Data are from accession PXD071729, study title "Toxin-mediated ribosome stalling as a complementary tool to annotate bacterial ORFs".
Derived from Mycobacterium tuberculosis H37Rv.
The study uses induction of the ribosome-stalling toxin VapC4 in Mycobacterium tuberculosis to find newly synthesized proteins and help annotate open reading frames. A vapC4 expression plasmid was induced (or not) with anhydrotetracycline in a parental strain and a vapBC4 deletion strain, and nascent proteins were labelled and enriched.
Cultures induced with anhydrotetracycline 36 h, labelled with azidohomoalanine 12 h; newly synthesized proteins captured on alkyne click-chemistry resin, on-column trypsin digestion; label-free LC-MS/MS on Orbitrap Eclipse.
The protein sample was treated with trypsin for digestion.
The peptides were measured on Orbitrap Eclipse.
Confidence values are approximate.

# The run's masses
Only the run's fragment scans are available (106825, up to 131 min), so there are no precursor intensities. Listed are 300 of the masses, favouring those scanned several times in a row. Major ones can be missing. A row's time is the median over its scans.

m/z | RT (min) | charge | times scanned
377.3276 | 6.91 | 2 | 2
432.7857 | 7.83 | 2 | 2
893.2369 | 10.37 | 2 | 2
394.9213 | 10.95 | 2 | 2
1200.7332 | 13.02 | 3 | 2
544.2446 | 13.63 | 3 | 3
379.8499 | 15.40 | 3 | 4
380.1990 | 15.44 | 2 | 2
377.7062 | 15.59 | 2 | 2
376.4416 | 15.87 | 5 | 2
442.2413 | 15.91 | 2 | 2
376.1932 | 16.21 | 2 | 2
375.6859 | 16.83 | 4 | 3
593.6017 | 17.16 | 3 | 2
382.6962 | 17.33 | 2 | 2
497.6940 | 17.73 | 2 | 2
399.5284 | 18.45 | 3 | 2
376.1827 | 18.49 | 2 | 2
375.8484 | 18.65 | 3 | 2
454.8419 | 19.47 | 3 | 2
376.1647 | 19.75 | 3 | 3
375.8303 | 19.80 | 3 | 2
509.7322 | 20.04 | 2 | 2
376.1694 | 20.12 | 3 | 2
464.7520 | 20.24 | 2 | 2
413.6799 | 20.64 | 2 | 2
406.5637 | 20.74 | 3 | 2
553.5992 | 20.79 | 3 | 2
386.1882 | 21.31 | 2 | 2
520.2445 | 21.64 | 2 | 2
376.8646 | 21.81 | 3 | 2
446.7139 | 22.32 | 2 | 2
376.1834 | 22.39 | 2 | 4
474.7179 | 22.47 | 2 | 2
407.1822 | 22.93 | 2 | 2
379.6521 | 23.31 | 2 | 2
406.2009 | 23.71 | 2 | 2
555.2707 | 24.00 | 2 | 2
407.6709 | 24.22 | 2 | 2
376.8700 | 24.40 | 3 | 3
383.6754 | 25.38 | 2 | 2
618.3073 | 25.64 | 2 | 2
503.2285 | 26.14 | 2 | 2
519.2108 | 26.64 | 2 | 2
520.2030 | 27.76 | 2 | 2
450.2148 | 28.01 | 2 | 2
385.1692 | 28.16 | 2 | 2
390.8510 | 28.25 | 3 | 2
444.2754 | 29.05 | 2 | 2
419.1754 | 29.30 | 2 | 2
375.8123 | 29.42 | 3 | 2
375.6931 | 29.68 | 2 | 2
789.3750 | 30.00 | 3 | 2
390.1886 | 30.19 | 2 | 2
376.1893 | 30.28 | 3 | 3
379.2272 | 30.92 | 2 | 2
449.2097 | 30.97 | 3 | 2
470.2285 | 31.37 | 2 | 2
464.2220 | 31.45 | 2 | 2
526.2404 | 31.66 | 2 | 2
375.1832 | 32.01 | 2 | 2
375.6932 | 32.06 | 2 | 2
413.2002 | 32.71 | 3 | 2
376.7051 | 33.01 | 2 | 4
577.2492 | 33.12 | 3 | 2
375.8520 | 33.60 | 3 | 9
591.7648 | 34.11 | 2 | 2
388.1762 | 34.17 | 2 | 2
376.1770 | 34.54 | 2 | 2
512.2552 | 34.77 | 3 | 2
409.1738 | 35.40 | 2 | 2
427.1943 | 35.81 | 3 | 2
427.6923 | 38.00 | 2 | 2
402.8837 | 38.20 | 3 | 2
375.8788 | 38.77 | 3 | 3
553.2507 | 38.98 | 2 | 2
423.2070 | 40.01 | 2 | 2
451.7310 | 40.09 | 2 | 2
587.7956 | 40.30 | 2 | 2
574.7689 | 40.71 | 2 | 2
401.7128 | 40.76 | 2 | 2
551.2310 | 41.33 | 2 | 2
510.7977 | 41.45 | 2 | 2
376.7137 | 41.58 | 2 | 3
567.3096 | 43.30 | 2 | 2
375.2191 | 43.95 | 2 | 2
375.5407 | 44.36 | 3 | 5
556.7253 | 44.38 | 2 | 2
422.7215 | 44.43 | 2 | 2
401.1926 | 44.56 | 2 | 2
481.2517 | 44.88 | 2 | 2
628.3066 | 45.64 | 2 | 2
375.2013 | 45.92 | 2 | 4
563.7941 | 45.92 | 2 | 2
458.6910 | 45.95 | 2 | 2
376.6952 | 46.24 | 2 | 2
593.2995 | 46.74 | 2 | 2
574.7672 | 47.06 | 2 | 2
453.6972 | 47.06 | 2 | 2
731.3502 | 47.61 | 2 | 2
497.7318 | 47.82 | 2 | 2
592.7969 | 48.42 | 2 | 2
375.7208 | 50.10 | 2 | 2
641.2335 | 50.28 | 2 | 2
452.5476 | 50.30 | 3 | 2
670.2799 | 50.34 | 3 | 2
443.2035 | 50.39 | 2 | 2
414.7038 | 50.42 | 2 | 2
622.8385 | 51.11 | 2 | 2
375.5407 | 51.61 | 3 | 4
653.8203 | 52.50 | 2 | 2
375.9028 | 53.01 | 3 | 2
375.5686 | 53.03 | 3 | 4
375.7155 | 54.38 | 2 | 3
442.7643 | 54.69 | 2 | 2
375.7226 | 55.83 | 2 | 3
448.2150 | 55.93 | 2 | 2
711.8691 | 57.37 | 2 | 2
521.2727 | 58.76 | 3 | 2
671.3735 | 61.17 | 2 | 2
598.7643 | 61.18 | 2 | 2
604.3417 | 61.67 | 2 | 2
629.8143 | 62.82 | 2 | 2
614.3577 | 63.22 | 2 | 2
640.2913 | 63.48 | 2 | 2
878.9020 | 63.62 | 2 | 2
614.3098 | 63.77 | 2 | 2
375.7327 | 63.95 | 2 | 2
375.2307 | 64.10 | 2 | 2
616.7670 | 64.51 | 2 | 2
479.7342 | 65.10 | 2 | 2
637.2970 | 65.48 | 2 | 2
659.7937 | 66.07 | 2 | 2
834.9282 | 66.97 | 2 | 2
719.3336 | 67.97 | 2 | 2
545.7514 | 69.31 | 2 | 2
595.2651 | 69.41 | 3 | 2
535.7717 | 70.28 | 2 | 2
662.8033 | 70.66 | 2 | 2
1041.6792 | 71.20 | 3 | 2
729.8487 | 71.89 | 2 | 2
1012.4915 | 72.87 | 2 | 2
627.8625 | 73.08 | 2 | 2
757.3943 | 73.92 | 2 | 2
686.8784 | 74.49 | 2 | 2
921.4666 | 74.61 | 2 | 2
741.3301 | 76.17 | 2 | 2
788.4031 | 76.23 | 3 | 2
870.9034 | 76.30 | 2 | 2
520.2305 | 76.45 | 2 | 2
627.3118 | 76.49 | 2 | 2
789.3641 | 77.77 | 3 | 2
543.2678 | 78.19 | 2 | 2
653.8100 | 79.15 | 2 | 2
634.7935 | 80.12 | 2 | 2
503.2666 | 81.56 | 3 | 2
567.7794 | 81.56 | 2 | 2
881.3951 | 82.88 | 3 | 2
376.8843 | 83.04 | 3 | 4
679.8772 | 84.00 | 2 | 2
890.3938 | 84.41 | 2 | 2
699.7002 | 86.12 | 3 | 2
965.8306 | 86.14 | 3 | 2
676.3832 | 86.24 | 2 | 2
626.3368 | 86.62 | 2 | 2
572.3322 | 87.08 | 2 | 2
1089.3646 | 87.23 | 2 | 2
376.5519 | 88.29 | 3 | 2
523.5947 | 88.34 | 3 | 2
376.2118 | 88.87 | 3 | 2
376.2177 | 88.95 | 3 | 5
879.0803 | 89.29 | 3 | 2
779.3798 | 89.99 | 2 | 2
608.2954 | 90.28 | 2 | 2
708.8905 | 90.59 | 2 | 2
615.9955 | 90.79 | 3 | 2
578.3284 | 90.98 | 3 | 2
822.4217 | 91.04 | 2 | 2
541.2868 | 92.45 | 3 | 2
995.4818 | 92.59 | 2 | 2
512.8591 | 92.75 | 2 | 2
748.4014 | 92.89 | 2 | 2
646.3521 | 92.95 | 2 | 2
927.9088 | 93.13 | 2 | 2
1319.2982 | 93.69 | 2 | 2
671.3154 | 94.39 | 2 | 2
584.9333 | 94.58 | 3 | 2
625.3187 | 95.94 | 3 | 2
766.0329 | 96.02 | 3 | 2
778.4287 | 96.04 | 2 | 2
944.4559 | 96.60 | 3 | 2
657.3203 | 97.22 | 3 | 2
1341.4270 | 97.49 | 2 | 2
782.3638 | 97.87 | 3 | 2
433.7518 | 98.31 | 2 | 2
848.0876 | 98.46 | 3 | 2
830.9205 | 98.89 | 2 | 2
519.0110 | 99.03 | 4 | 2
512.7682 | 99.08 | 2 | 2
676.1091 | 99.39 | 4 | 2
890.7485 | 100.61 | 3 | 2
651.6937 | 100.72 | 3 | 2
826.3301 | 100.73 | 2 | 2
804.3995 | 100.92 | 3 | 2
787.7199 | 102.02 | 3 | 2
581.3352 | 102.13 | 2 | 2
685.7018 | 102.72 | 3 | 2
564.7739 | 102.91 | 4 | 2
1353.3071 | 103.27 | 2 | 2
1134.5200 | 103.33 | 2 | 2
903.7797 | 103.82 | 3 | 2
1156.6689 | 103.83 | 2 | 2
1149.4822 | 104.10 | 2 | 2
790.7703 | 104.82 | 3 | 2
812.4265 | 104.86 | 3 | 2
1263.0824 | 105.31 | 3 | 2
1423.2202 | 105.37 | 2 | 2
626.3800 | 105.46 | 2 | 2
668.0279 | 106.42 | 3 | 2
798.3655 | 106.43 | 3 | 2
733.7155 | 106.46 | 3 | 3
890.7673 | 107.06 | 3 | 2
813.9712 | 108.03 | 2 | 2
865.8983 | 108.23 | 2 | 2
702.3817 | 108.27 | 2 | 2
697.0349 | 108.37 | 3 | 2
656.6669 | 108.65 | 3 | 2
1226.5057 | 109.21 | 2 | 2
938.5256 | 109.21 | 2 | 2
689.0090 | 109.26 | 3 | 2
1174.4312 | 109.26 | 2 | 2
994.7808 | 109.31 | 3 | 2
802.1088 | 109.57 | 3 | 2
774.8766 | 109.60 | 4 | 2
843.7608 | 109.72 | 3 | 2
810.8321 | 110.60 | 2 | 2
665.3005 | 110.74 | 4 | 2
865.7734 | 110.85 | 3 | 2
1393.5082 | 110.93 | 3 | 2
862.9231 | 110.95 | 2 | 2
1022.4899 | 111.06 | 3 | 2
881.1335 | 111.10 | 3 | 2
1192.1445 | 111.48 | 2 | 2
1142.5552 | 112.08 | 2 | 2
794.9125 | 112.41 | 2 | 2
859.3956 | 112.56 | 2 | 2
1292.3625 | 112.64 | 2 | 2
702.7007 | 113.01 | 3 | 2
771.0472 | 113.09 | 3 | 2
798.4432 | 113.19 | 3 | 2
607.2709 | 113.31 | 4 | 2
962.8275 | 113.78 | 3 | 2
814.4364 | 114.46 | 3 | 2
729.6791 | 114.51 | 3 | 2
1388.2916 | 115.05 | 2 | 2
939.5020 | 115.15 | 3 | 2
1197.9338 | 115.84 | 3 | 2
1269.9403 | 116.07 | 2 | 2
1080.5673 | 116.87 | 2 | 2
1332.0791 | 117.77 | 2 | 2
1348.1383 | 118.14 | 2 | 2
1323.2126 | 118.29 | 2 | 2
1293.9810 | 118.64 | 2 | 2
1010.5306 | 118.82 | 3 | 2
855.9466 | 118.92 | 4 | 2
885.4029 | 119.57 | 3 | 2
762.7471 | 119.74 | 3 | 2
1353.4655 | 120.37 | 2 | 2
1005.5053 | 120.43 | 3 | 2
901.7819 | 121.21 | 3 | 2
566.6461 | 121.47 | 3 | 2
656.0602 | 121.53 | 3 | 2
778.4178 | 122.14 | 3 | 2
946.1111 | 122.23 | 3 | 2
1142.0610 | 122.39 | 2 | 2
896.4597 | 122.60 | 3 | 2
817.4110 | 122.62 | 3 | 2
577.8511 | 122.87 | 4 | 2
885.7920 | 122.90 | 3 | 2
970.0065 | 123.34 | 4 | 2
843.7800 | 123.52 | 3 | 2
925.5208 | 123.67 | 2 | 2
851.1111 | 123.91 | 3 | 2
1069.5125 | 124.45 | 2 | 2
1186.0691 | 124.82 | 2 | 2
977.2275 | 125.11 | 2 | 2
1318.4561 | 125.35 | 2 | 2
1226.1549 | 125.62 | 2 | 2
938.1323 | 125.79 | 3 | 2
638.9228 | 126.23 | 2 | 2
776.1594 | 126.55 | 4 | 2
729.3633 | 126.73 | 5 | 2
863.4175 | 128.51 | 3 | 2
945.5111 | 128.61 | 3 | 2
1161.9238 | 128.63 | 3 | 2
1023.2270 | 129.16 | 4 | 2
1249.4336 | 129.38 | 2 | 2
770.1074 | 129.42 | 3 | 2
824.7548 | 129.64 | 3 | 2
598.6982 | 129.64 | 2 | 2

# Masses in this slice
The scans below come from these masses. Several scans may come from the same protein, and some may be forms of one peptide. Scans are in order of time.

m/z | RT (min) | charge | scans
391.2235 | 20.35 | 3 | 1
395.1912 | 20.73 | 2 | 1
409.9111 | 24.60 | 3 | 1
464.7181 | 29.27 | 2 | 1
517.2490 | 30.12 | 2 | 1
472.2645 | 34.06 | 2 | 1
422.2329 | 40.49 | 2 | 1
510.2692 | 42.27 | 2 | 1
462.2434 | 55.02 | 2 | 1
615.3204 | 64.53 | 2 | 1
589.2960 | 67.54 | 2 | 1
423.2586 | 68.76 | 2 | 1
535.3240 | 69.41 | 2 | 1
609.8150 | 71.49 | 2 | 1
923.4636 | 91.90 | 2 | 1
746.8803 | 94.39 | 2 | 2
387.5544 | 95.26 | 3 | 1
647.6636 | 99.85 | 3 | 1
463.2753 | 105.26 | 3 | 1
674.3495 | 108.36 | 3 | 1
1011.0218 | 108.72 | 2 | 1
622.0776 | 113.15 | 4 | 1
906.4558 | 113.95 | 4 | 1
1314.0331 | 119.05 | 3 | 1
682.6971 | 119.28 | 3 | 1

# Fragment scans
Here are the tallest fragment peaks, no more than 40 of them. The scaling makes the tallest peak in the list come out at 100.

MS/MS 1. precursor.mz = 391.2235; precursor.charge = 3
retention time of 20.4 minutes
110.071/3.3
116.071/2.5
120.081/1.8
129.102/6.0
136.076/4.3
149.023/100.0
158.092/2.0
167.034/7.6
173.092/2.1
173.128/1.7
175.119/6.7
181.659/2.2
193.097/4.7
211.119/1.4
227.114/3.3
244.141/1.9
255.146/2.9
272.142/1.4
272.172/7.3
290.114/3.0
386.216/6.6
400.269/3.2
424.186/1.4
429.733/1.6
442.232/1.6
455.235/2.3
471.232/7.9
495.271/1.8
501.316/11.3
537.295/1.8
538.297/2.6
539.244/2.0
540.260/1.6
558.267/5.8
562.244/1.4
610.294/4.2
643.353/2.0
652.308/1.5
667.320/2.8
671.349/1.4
Assigned peaks: y1 = 175.119, y2 = 272.172, y3 = 400.269, y4 = 501.316, b4 = 471.232, b5 = 558.267, b6 = 671.349, y1-NH3 = 158.092, y2-NH3 = 255.146, b2-NH3 = 211.119, b4-H2O²⁺ = 227.114, b8-NH3²⁺ = 442.232, a6 = 643.353
Matches:
  ARQDSLTKPR (99%)
Protein: Nicotinate-nucleotide--dimethylbenzimidazole phosphoribosyltransferase (cobT, P9WP85)

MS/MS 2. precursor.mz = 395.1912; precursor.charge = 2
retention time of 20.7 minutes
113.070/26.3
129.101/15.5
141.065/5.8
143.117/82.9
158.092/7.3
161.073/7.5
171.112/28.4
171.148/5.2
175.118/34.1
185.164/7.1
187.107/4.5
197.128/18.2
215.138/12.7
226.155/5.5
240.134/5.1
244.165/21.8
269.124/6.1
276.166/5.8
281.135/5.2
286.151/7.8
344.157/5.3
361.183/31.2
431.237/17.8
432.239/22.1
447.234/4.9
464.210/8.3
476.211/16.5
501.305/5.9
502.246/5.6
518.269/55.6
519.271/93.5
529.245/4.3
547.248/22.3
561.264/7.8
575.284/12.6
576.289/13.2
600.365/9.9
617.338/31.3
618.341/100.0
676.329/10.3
Assigned peaks: y1 = 175.118, y3 = 361.183, y4 = 476.211, y5 = 547.248, y1-NH3 = 158.092, y2-H2O = 286.151, y3-NH3 = 344.157, y5-H2O = 529.245, a2 = 215.138
Matches:
  ELADGER (85%)
Protein: Uncharacterized ABC transporter ATP-binding protein Rv0073 (Rv0073, P9WQK5)

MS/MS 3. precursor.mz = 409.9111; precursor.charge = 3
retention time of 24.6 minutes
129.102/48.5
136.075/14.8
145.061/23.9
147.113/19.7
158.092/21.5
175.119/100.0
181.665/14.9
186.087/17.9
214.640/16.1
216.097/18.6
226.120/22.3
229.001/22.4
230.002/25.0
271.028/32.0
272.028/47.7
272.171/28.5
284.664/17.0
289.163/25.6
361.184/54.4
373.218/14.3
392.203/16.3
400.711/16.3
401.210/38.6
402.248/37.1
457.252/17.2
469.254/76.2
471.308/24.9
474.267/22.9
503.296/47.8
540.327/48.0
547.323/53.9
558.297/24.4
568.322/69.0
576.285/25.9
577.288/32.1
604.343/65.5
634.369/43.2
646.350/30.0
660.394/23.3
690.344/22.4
Assigned peaks: y1 = 147.113, y5 = 547.323, b5 = 469.254, b6 = 568.322, b6²⁺ = 284.664, y1-H2O = 129.102, a6 = 540.327
Matches:
  RGPTGVIGTNKK (90%)
Protein: NADPH-ferredoxin reductase FprA (fprA, P9WIQ3)
Probably mixed in: SGATTLGGR/2 at m/z 410.22, with b2 = 145.061, y1 = 175.119, b3 = 216.097, y3 = 289.163, y4 = 402.248, y5 = 503.296, y6 = 604.343

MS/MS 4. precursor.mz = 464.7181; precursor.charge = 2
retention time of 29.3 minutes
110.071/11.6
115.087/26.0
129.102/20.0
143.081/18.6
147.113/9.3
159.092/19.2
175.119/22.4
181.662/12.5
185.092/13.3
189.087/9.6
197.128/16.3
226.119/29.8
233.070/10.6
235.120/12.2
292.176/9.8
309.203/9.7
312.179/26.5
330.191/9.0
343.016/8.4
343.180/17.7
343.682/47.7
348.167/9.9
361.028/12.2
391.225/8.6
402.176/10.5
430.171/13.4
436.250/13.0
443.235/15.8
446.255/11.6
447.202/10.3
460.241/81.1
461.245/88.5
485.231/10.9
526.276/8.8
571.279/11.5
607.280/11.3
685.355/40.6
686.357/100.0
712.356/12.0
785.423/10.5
Assigned peaks: y1 = 175.119, y2 = 312.179, y4 = 526.276, y5 = 712.356, y5-NH3²⁺ = 348.167, a2 = 189.087, H immonium = 110.071, W immonium = 159.092
Matches:
  SEWVDHR (90%)
Protein: Probable amino acid decarboxylase (adi, I6X4K0)

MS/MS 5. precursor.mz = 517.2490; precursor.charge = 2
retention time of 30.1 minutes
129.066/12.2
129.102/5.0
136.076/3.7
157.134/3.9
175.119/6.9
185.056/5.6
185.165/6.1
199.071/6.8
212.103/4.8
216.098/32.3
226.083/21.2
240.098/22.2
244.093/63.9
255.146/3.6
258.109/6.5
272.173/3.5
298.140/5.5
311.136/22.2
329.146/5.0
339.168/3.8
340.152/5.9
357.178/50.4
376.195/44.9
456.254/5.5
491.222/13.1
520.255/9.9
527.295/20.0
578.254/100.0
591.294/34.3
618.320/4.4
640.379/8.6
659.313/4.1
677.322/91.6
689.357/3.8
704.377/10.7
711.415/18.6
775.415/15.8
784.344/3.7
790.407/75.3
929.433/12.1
Assigned peaks: y1 = 175.119, y4 = 376.195, y5 = 491.222, y6 = 578.254, y7 = 677.322, y7²⁺ = 339.168, y8 = 790.407, b2 = 244.093, b3 = 357.178, y7-H2O = 659.313, b2-H2O = 226.083, b3-NH3 = 340.152, b8-H2O = 784.344, a2 = 216.098
Matches:
  NELVSDGSGR (99%)
Protein: NADPH-ferredoxin reductase FprA (fprA, P9WIQ3)
Probably mixed in: EQAIATM(+15.99)PR/2 at m/z 516.76, with b2 = 258.109, y2 = 272.173, b3 = 329.146, y4 = 520.255, y5 = 591.294, y6 = 704.377, y7 = 775.415

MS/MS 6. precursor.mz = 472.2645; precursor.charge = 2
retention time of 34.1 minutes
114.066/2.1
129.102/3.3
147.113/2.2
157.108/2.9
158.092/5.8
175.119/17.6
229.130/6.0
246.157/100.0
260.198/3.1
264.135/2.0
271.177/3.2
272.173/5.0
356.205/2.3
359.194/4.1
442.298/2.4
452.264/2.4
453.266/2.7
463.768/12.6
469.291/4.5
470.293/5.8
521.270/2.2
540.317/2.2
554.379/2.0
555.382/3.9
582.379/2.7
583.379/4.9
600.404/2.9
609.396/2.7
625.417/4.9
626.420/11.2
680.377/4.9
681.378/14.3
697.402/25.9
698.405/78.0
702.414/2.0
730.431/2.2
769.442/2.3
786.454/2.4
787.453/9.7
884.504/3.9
Assigned peaks: y1 = 147.113, y1-H2O = 129.102
Matches:
  GPTGVIGTNK (30%)
Protein: NADPH-ferredoxin reductase FprA (fprA, P9WIQ3), if the peptide is right

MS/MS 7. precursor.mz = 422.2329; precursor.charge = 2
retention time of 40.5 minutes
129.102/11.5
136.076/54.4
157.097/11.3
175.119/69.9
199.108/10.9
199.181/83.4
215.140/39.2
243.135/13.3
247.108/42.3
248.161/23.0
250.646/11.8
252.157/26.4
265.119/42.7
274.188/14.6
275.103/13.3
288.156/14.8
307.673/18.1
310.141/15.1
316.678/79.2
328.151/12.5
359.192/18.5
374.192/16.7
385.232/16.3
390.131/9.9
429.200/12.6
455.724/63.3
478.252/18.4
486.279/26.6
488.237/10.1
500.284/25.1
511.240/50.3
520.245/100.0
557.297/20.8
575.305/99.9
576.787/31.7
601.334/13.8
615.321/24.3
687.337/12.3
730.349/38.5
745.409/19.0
Assigned peaks: y1 = 175.119, y5 = 601.334, b2 = 243.135, a2 = 215.140
Matches:
  EISPIER (35%)
Protein: ATP-binding protein (Rv0597c, I6WYU2), if the peptide is right

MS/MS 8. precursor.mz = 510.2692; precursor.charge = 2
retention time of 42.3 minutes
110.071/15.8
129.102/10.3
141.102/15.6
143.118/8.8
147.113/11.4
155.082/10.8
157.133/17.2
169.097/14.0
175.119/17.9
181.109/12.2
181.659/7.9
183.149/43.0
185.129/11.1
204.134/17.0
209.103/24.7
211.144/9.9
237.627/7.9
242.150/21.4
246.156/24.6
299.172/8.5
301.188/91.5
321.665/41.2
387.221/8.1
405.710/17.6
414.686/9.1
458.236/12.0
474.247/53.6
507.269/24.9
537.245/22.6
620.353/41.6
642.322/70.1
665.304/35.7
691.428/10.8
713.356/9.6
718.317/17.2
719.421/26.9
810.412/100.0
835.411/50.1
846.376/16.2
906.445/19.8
Assigned peaks: y1 = 175.119, y4 = 537.245, y5 = 665.304, y7 = 835.411, y8 = 906.445, b2 = 185.129, b3 = 242.150, a2 = 157.133
Matches:
  LAGLQTTC(+57.02)R (99%)
Protein: Conserved protein (Rv2410c, P71733)
Probably mixed in: PIPAPSPDAR/2 at m/z 510.78, with b2 = 211.144, y2 = 246.156, y4 = 458.236, y6 = 642.322, y7 = 713.356, y8 = 810.412

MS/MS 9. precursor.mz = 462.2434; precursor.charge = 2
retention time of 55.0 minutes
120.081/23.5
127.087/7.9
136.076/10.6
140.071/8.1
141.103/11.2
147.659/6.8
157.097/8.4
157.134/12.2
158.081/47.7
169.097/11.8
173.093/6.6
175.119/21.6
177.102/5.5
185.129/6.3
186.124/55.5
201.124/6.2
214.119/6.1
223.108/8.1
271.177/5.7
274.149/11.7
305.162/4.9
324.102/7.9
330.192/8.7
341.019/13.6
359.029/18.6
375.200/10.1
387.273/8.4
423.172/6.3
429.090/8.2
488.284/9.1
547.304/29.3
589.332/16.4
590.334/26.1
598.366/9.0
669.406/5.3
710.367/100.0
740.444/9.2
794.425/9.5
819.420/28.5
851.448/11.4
Assigned peaks: y1 = 175.119, y3 = 387.273, y4 = 547.304, y5 = 710.367, b2 = 214.119, y2-NH3 = 271.177, a2 = 186.124, internal VYC(+57.02) = 423.172, Y immonium = 136.076
Matches:
  NVYC(+57.02)VIR (99%)
Protein: Small ribosomal subunit protein uS10 (rpsJ, P9WH67)

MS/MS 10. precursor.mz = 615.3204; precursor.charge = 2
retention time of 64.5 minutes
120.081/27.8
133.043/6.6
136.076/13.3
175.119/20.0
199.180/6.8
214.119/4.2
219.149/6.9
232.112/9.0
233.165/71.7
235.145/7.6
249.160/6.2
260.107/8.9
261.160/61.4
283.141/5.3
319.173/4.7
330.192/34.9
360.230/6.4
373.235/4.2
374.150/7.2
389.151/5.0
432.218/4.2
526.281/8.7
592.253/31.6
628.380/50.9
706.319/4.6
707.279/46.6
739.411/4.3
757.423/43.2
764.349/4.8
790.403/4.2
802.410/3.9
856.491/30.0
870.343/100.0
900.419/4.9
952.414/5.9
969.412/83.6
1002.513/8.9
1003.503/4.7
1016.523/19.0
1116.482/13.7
Assigned peaks: y1 = 175.119, y3 = 319.173, y6 = 628.380, y7 = 757.423, y8 = 856.491, y9 = 1016.523, b3 = 214.119, b4 = 374.150, y7-H2O = 739.411, internal C(+57.02)VE = 389.151, C(cam) immonium = 133.043
Matches:
  GGVC(+57.02)VEPVLGSR (99%)
Protein: Carboxyltransferase domain-containing protein (Rv0263c, P95220)
Probably mixed in: LFVYDC(+57.02)AADR/2 at m/z 615.29, with b2 = 261.160, b3 = 360.230, y5 = 592.253, y6 = 707.279, y7 = 870.343, y8 = 969.412, y9 = 1116.482

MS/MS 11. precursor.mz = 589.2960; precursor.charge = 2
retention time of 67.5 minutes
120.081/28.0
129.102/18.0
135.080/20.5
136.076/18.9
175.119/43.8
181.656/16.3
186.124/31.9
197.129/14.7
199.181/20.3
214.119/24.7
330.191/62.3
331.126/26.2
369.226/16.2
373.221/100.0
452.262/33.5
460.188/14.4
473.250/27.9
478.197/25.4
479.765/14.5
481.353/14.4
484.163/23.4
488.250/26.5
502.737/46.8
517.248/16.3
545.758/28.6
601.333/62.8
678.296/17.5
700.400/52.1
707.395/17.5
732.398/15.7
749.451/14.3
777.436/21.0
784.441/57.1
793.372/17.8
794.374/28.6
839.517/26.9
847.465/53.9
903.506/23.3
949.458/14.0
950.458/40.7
Assigned peaks: y1 = 175.119, y3 = 373.221, y4 = 488.250, y5 = 601.333, y6 = 700.400, y7 = 847.465, b3 = 331.126, b4 = 478.197, b4-H2O = 460.188, F immonium = 120.081
Matches:
  SDQFVLDPTR (99%)
Protein: Probable amino acid decarboxylase (adi, I6X4K0)

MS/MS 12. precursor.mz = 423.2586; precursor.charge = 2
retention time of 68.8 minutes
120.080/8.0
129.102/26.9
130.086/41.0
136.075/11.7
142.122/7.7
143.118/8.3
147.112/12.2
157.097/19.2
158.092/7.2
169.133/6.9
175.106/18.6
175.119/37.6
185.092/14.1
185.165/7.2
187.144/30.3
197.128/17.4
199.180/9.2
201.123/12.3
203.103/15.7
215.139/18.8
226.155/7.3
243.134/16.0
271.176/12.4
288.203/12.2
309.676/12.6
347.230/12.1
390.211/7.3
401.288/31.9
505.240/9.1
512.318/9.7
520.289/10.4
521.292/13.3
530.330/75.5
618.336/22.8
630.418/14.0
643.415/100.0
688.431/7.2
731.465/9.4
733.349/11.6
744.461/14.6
Assigned peaks: y1 = 175.119, y2 = 288.203, y3 = 401.288, y4 = 530.330, y5 = 643.415, y6 = 744.461, b2 = 203.103, y1-NH3 = 158.092, y2-NH3 = 271.176, y4-H2O = 512.318, b2-H2O = 185.092, a2 = 175.106, internal TL-CO = 187.144, internal TL-H2O = 197.128, internal TL = 215.139, internal LE = 243.134
Matches:
  TTLEILR (99%)
Protein: Carboxyltransferase domain-containing protein (Rv0263c, P95220)

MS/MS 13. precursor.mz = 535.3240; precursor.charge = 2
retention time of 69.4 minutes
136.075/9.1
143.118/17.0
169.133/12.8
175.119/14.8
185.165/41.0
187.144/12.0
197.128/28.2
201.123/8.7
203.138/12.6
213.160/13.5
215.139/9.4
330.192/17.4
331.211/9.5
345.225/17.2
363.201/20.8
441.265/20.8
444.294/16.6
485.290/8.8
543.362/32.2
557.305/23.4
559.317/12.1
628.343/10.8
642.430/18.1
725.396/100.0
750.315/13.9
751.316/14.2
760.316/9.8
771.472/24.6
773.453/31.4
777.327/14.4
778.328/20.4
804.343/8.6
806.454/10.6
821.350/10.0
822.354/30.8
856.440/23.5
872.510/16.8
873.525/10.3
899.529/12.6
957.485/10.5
Assigned peaks: y1 = 175.119, y3 = 331.211, y4 = 444.294, y5 = 543.362, y6 = 642.430, y7 = 771.472, y8 = 899.529, y8-H2O²⁺ = 441.265, a2 = 143.118
Matches:
  GIQEVVIVGR (99%)
Protein: NADPH-ferredoxin reductase FprA (fprA, P9WIQ3)
Probably mixed in: ITMPAPDGIR/2 at m/z 535.79, with b2 = 215.139, y3 = 345.225, y5 = 557.305, y6 = 628.343, y7 = 725.396, y8 = 856.440, y9 = 957.485

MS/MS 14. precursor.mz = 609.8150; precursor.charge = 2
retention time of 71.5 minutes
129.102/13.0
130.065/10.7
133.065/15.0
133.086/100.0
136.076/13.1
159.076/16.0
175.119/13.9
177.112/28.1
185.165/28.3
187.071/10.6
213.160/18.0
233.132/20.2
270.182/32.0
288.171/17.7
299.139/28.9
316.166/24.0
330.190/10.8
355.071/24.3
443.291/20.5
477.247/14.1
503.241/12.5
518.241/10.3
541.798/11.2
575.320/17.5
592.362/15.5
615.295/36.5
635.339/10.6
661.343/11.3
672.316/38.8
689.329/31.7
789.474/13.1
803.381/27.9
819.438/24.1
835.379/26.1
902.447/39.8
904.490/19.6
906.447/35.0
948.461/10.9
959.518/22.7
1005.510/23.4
Assigned peaks: y7 = 789.474, y8 = 904.490, b2 = 187.071, y1-H2O = 129.102, a2 = 159.076
Matches:
  DAQDTVDTLIK (90%)
Protein: NADPH-ferredoxin reductase FprA (fprA, P9WIQ3)

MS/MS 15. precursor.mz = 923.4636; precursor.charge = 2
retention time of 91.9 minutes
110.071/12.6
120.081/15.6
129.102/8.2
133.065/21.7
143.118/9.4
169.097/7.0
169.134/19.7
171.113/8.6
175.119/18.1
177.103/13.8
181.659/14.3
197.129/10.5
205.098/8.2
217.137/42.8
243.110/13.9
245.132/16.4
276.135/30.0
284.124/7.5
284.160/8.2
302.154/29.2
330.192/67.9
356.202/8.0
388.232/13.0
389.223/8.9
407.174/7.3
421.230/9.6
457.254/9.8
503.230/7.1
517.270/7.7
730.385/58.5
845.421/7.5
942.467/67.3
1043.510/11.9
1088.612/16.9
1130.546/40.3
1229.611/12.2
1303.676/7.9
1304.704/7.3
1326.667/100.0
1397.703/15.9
Assigned peaks: y1 = 175.119, y4 = 388.232, y5 = 517.270, y8 = 730.385, y10 = 942.467, y11 = 1043.510, y12 = 1130.546, y13 = 1229.611, y14 = 1326.667, y15 = 1397.703, b2 = 245.132, b3 = 302.154, a2 = 217.137, internal IG-CO = 143.118, internal AP = 169.097, internal PV-CO = 169.134, internal IG = 171.113, internal GF-CO = 177.103, internal PV = 197.129, internal GF = 205.098, internal GFA = 276.135, internal PDA = 284.124, internal PVS = 284.160, F immonium = 120.081
Matches:
  MIGFAPVSTPDAAAEAAAR (99%)
Protein: Nicotinate-nucleotide--dimethylbenzimidazole phosphoribosyltransferase (cobT, P9WP85)

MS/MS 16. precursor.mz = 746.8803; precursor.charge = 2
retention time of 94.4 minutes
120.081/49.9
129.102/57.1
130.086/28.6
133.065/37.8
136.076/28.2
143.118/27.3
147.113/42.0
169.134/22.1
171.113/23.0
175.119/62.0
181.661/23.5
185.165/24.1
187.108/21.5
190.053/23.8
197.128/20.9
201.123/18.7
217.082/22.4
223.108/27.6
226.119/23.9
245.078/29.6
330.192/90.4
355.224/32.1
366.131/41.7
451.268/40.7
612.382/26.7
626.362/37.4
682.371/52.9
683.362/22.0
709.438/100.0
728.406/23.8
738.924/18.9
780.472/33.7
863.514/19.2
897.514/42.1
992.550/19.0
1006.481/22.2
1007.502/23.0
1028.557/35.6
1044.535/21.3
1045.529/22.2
Assigned peaks: y1 = 175.119, y6 = 626.362, y9 = 897.514, y10 = 1028.557, b3 = 366.131, a2 = 223.108, Y immonium = 136.076
Matches:
  SYDVMSAIGPSPLR (90%)
Protein: Carboxyltransferase domain-containing protein (Rv0263c, P95220)

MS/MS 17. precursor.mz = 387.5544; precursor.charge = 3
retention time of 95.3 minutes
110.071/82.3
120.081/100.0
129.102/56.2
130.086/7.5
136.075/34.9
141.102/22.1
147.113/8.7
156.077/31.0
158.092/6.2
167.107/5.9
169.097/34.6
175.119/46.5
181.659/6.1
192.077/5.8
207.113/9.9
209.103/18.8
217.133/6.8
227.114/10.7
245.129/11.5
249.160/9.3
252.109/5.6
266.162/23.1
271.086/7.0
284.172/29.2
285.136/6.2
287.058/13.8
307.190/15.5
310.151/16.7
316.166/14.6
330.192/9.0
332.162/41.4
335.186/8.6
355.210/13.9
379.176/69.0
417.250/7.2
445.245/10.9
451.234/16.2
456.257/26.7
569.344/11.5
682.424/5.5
Assigned peaks: y1 = 147.113, y2 = 284.172, y3 = 355.210, y4 = 456.257, y5 = 569.344, y6 = 682.424, b2 = 245.129, b3 = 316.166, y1-H2O = 129.102, y1-NH3 = 130.086, y2-H2O = 266.162, a2 = 217.133, internal PA-CO = 141.102, internal PA = 169.097, internal AH = 209.103, internal TAH = 310.151, internal PAY = 332.162, internal PAYL = 445.245, H immonium = 110.071, F immonium = 120.081, Y immonium = 136.075
Matches:
  FPAYLLTAHK (99%)
Protein: 2-heptyl-1-hydroxyquinolin-4(1H)-one methyltransferase (Rv3699, O69667)

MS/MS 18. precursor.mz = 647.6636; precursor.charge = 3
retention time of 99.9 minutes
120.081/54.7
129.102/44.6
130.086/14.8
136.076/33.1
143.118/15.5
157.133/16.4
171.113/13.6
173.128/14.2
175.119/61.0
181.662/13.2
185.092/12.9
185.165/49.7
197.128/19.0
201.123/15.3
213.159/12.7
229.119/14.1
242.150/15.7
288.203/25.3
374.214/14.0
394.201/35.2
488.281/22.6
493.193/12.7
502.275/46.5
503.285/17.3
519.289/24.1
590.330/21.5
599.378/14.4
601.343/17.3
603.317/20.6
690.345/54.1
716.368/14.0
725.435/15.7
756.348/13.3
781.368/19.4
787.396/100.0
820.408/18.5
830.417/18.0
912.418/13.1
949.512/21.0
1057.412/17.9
Assigned peaks: y1 = 175.119, y5 = 519.289, y6 = 590.330, b3 = 242.150, F immonium = 120.081
Matches:
  AAVAALSSMATFTEAGVSTR (90%)
Protein: Nicotinate-nucleotide--dimethylbenzimidazole phosphoribosyltransferase (cobT, P9WP85)

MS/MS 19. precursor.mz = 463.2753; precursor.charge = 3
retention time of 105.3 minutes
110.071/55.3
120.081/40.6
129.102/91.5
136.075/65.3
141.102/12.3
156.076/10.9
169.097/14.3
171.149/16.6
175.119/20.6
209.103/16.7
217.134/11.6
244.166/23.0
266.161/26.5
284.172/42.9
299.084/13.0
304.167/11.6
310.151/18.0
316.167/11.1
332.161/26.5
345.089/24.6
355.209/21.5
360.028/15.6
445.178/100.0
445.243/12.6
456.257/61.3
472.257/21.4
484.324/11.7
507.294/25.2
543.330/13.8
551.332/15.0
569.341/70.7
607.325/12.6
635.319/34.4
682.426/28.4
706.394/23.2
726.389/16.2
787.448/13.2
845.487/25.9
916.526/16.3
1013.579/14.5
Compared with scan 17, the neutral mass is about 227.16 Da heavier. Shared peaks include that scan's y2, y3, y4, y5 and y6. Moved by the same mass: that scan's b3 to 543.330 (b5 here).
Assigned peaks: y2 = 284.172, y3 = 355.209, y4 = 456.257, y5 = 569.341, y6 = 682.426, y7 = 845.487, y8 = 916.526, y9 = 1013.579, y9²⁺ = 507.294, b5 = 543.330, b6 = 706.394, y1-H2O = 129.102, y2-H2O = 266.161, y5-H2O = 551.332, internal PA-CO = 141.102, internal PA = 169.097, internal AH = 209.103, internal TAH = 310.151, internal FPA = 316.167, internal PAY = 332.161, internal PAYL = 445.243, H immonium = 110.071, F immonium = 120.081, Y immonium = 136.075
Matches:
  VKFPAYLLTAHK (99%)
Protein: 2-heptyl-1-hydroxyquinolin-4(1H)-one methyltransferase (Rv3699, O69667)

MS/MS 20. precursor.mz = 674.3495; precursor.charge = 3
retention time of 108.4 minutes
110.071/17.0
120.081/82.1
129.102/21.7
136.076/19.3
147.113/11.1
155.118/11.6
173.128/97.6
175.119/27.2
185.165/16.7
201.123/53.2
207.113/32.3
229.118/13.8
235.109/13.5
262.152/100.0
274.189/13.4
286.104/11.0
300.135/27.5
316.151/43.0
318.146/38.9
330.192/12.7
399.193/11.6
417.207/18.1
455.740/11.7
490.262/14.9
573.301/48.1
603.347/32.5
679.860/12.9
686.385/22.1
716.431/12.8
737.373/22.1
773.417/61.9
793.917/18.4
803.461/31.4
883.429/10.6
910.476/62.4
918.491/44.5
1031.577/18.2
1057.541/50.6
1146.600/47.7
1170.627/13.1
Assigned peaks: y1 = 175.119, y2 = 262.152, y5 = 573.301, y6 = 686.385, y7 = 773.417, y8 = 910.476, y8²⁺ = 455.740, y9 = 1057.541, y10 = 1170.627, y12²⁺ = 679.860, y13²⁺ = 737.373, y14²⁺ = 793.917, b2 = 235.109, b3-H2O = 318.146, a2 = 207.113, internal TV-CO = 173.128, internal TV = 201.123, internal ID = 229.118, internal IDS = 316.151, H immonium = 110.071, F immonium = 120.081
Matches:
  FSTVIDSTLFHSLPVDSR (99%)
Protein: 2-heptyl-1-hydroxyquinolin-4(1H)-one methyltransferase (Rv3699, O69667)

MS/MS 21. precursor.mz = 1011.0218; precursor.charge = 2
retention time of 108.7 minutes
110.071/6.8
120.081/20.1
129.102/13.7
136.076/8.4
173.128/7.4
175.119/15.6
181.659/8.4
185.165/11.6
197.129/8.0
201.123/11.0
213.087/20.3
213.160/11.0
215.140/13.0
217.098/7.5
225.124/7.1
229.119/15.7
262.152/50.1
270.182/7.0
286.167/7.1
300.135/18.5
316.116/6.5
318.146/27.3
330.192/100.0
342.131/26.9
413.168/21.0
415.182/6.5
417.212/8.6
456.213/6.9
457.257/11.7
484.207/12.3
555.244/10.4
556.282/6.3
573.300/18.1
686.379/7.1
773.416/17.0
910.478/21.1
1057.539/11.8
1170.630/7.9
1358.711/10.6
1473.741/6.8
Same neutral mass as scan 20, in a different charge state and at about the same time. The peaks in common include that scan's y1, y2, y5, y6, y7, y8, y9 and y10.
Assigned peaks: y1 = 175.119, y2 = 262.152, y5 = 573.300, y6 = 686.379, y7 = 773.416, y8 = 910.478, y9 = 1057.539, y10 = 1170.630, y12 = 1358.711, y13 = 1473.741, b2-H2O = 217.098, b3-H2O = 318.146, b4-H2O = 417.212, H immonium = 110.071, F immonium = 120.081
Matches:
  FSTVIDSTLFHSLPVDSR (99%)
Protein: 2-heptyl-1-hydroxyquinolin-4(1H)-one methyltransferase (Rv3699, O69667)

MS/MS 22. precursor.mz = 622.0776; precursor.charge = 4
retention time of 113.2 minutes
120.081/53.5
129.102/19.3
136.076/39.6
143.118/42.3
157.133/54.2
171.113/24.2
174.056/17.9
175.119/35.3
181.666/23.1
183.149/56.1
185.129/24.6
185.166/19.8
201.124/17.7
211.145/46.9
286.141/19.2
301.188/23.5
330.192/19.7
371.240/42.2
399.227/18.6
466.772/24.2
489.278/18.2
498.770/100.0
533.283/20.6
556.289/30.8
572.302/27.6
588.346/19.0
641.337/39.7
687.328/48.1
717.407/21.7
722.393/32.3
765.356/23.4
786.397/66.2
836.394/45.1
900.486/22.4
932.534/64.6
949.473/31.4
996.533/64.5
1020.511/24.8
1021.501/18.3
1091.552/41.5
Assigned peaks: y1 = 175.119, y4 = 572.302, y5 = 687.328, y6 = 786.397, y8 = 996.533, y8²⁺ = 498.770, y9²⁺ = 556.289, y11²⁺ = 641.337, b8 = 765.356, b9 = 836.394, b10 = 949.473, b11 = 1020.511, b12 = 1091.552, y6-CH4SO = 722.393, y8-CH4SO = 932.534, y8-CH4SO²⁺ = 466.772, internal GL-CO = 143.118, internal LA-CO = 157.133, internal GL = 171.113, internal PI-CO = 183.149, internal LA = 185.129, internal PI = 211.145, internal GLD = 286.141, internal LGLD = 399.227, internal PGHGLA = 533.283
Matches:
  SSEPGHGLALAALGLDPIVDLHM(+15.99)R (99%)
Protein: Nicotinate-nucleotide--dimethylbenzimidazole phosphoribosyltransferase (cobT, P9WP85)

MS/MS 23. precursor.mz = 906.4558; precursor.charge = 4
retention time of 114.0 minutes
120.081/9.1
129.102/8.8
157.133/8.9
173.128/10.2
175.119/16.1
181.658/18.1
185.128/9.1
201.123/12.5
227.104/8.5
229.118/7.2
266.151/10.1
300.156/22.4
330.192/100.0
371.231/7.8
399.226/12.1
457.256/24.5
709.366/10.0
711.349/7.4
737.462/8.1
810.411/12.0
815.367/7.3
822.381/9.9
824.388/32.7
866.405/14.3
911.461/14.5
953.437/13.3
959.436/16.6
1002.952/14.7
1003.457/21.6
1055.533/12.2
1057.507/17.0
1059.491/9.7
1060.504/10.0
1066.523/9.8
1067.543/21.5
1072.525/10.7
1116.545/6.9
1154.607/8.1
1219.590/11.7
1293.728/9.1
Assigned peaks: nothing assigned
Matches: not identified
Part of the spectrum fits: LADVVSAIGKPELVIIGANDPEAMFLHTEEC(+57.02)RK/4 at m/z 906.47, with b2 = 185.128, b3 = 300.156, b4 = 399.226, y6 = 822.381, y7 = 959.436, y8 = 1072.525, y9 = 1219.590

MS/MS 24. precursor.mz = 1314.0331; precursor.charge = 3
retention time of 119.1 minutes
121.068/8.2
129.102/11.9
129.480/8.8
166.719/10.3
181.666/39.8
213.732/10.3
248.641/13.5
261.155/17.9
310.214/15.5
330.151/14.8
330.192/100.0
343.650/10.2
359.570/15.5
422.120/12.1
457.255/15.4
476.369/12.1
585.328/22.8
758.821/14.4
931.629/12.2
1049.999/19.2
Assigned peaks: nothing assigned
Matches: unassigned

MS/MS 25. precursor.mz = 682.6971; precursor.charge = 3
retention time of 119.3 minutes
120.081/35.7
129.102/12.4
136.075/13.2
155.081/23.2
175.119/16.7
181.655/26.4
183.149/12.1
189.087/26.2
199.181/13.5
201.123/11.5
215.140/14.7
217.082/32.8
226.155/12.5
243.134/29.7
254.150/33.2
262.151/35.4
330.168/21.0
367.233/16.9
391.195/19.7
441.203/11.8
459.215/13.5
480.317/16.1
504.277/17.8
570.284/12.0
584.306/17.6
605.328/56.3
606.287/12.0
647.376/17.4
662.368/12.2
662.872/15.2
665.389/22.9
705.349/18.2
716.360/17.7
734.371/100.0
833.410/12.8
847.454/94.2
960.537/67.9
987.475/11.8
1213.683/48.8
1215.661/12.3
Assigned peaks: y1 = 175.119, y2 = 262.151, y3 = 391.195, y4 = 504.277, y5 = 605.328, y6 = 734.371, y7 = 847.454, y8 = 960.537, y11 = 1213.683, b2 = 217.082, b3 = 330.168, b4 = 459.215, b5 = 606.287, b6 = 705.349, b7 = 833.410, b9 = 987.475, y6-H2O = 716.360, y12-H2O²⁺ = 662.368, b4-H2O = 441.203, a2 = 189.087, internal PG = 155.081, internal TL = 215.140, internal EL = 243.134, internal PGV = 254.150, internal PGVL = 367.233, internal PGVLL = 480.317, F immonium = 120.081, y12-H2O²⁺ isotope = 662.872
Matches:
  SELEFVQPGVLLETLESR (99%)
Protein: Conserved protein (Rv2410c, P71733)

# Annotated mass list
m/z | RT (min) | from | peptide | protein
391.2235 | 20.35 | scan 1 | ARQDSLTKPR | cobT
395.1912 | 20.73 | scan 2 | ELADGER | Rv0073
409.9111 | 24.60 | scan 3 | RGPTGVIGTNKK | fprA
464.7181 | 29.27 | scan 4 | SEWVDHR | adi
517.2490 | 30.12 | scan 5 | NELVSDGSGR | fprA
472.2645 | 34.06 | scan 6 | GPTGVIGTNK (only a guess) | fprA, if the peptide is right
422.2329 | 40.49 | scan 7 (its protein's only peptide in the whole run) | EISPIER (only a guess) | ATP-binding protein (I6WYU2), if the peptide is right (rests on one peptide)
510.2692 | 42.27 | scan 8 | LAGLQTTC(+57.02)R | Conserved protein (P71733)
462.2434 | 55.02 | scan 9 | NVYC(+57.02)VIR | rpsJ
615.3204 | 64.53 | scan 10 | GGVC(+57.02)VEPVLGSR | Carboxyltransferase domain-containing protein (P95220)
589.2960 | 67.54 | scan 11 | SDQFVLDPTR | adi
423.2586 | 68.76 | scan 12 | TTLEILR | Carboxyltransferase domain-containing protein (P95220)
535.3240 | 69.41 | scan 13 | GIQEVVIVGR | fprA
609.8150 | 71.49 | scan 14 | DAQDTVDTLIK | fprA
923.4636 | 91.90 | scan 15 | MIGFAPVSTPDAAAEAAAR | cobT
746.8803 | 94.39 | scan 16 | SYDVMSAIGPSPLR | Carboxyltransferase domain-containing protein (P95220)
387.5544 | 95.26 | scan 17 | FPAYLLTAHK | 2-heptyl-1-hydroxyquinolin-4(1H)-one methyltransferase (O69667)
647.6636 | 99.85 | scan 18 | AAVAALSSMATFTEAGVSTR | cobT
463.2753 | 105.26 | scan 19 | VKFPAYLLTAHK | 2-heptyl-1-hydroxyquinolin-4(1H)-one methyltransferase (O69667)
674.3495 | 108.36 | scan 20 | FSTVIDSTLFHSLPVDSR | 2-heptyl-1-hydroxyquinolin-4(1H)-one methyltransferase (O69667)
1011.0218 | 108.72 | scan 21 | FSTVIDSTLFHSLPVDSR | 2-heptyl-1-hydroxyquinolin-4(1H)-one methyltransferase (O69667)
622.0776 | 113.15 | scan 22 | SSEPGHGLALAALGLDPIVDLHM(+15.99)R | cobT
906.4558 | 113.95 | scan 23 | unknown | -
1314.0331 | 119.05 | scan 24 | unknown | -
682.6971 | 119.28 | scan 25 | SELEFVQPGVLLETLESR | Conserved protein (P71733)

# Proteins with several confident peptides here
- Scans 1, 15, 18 and 22: 4 peptides of Nicotinate-nucleotide--dimethylbenzimidazole phosphoribosyltransferase (cobT, P9WP85). These scans cover residues 1-29, 288-311 and 327-346 of its 361 residues.
- Scans 3, 5, 13 and 14: 4 peptides of NADPH-ferredoxin reductase FprA (fprA, P9WIQ3). These scans cover residues 190-199, 292-301 and 362-384 of its 456 residues. Scan 6 may belong here too.
- Scans 4 and 11: 2 peptides of Probable amino acid decarboxylase (adi, I6X4K0). These scans cover residues 544-550 and 693-702 of its 947 residues.
- Scans 8 and 25: 2 peptides of Conserved protein (Rv2410c, P71733). These scans cover residues 264-290 of its 325 residues.
- Scans 10, 12 and 16: 3 peptides of Carboxyltransferase domain-containing protein (Rv0263c, P95220). These scans cover residues 2-8 and 120-145 of its 300 residues.
- Scans 17, 19, 20 and 21: 3 peptides of 2-heptyl-1-hydroxyquinolin-4(1H)-one methyltransferase (Rv3699, O69667). These scans cover residues 113-130 and 220-231 of its 233 residues.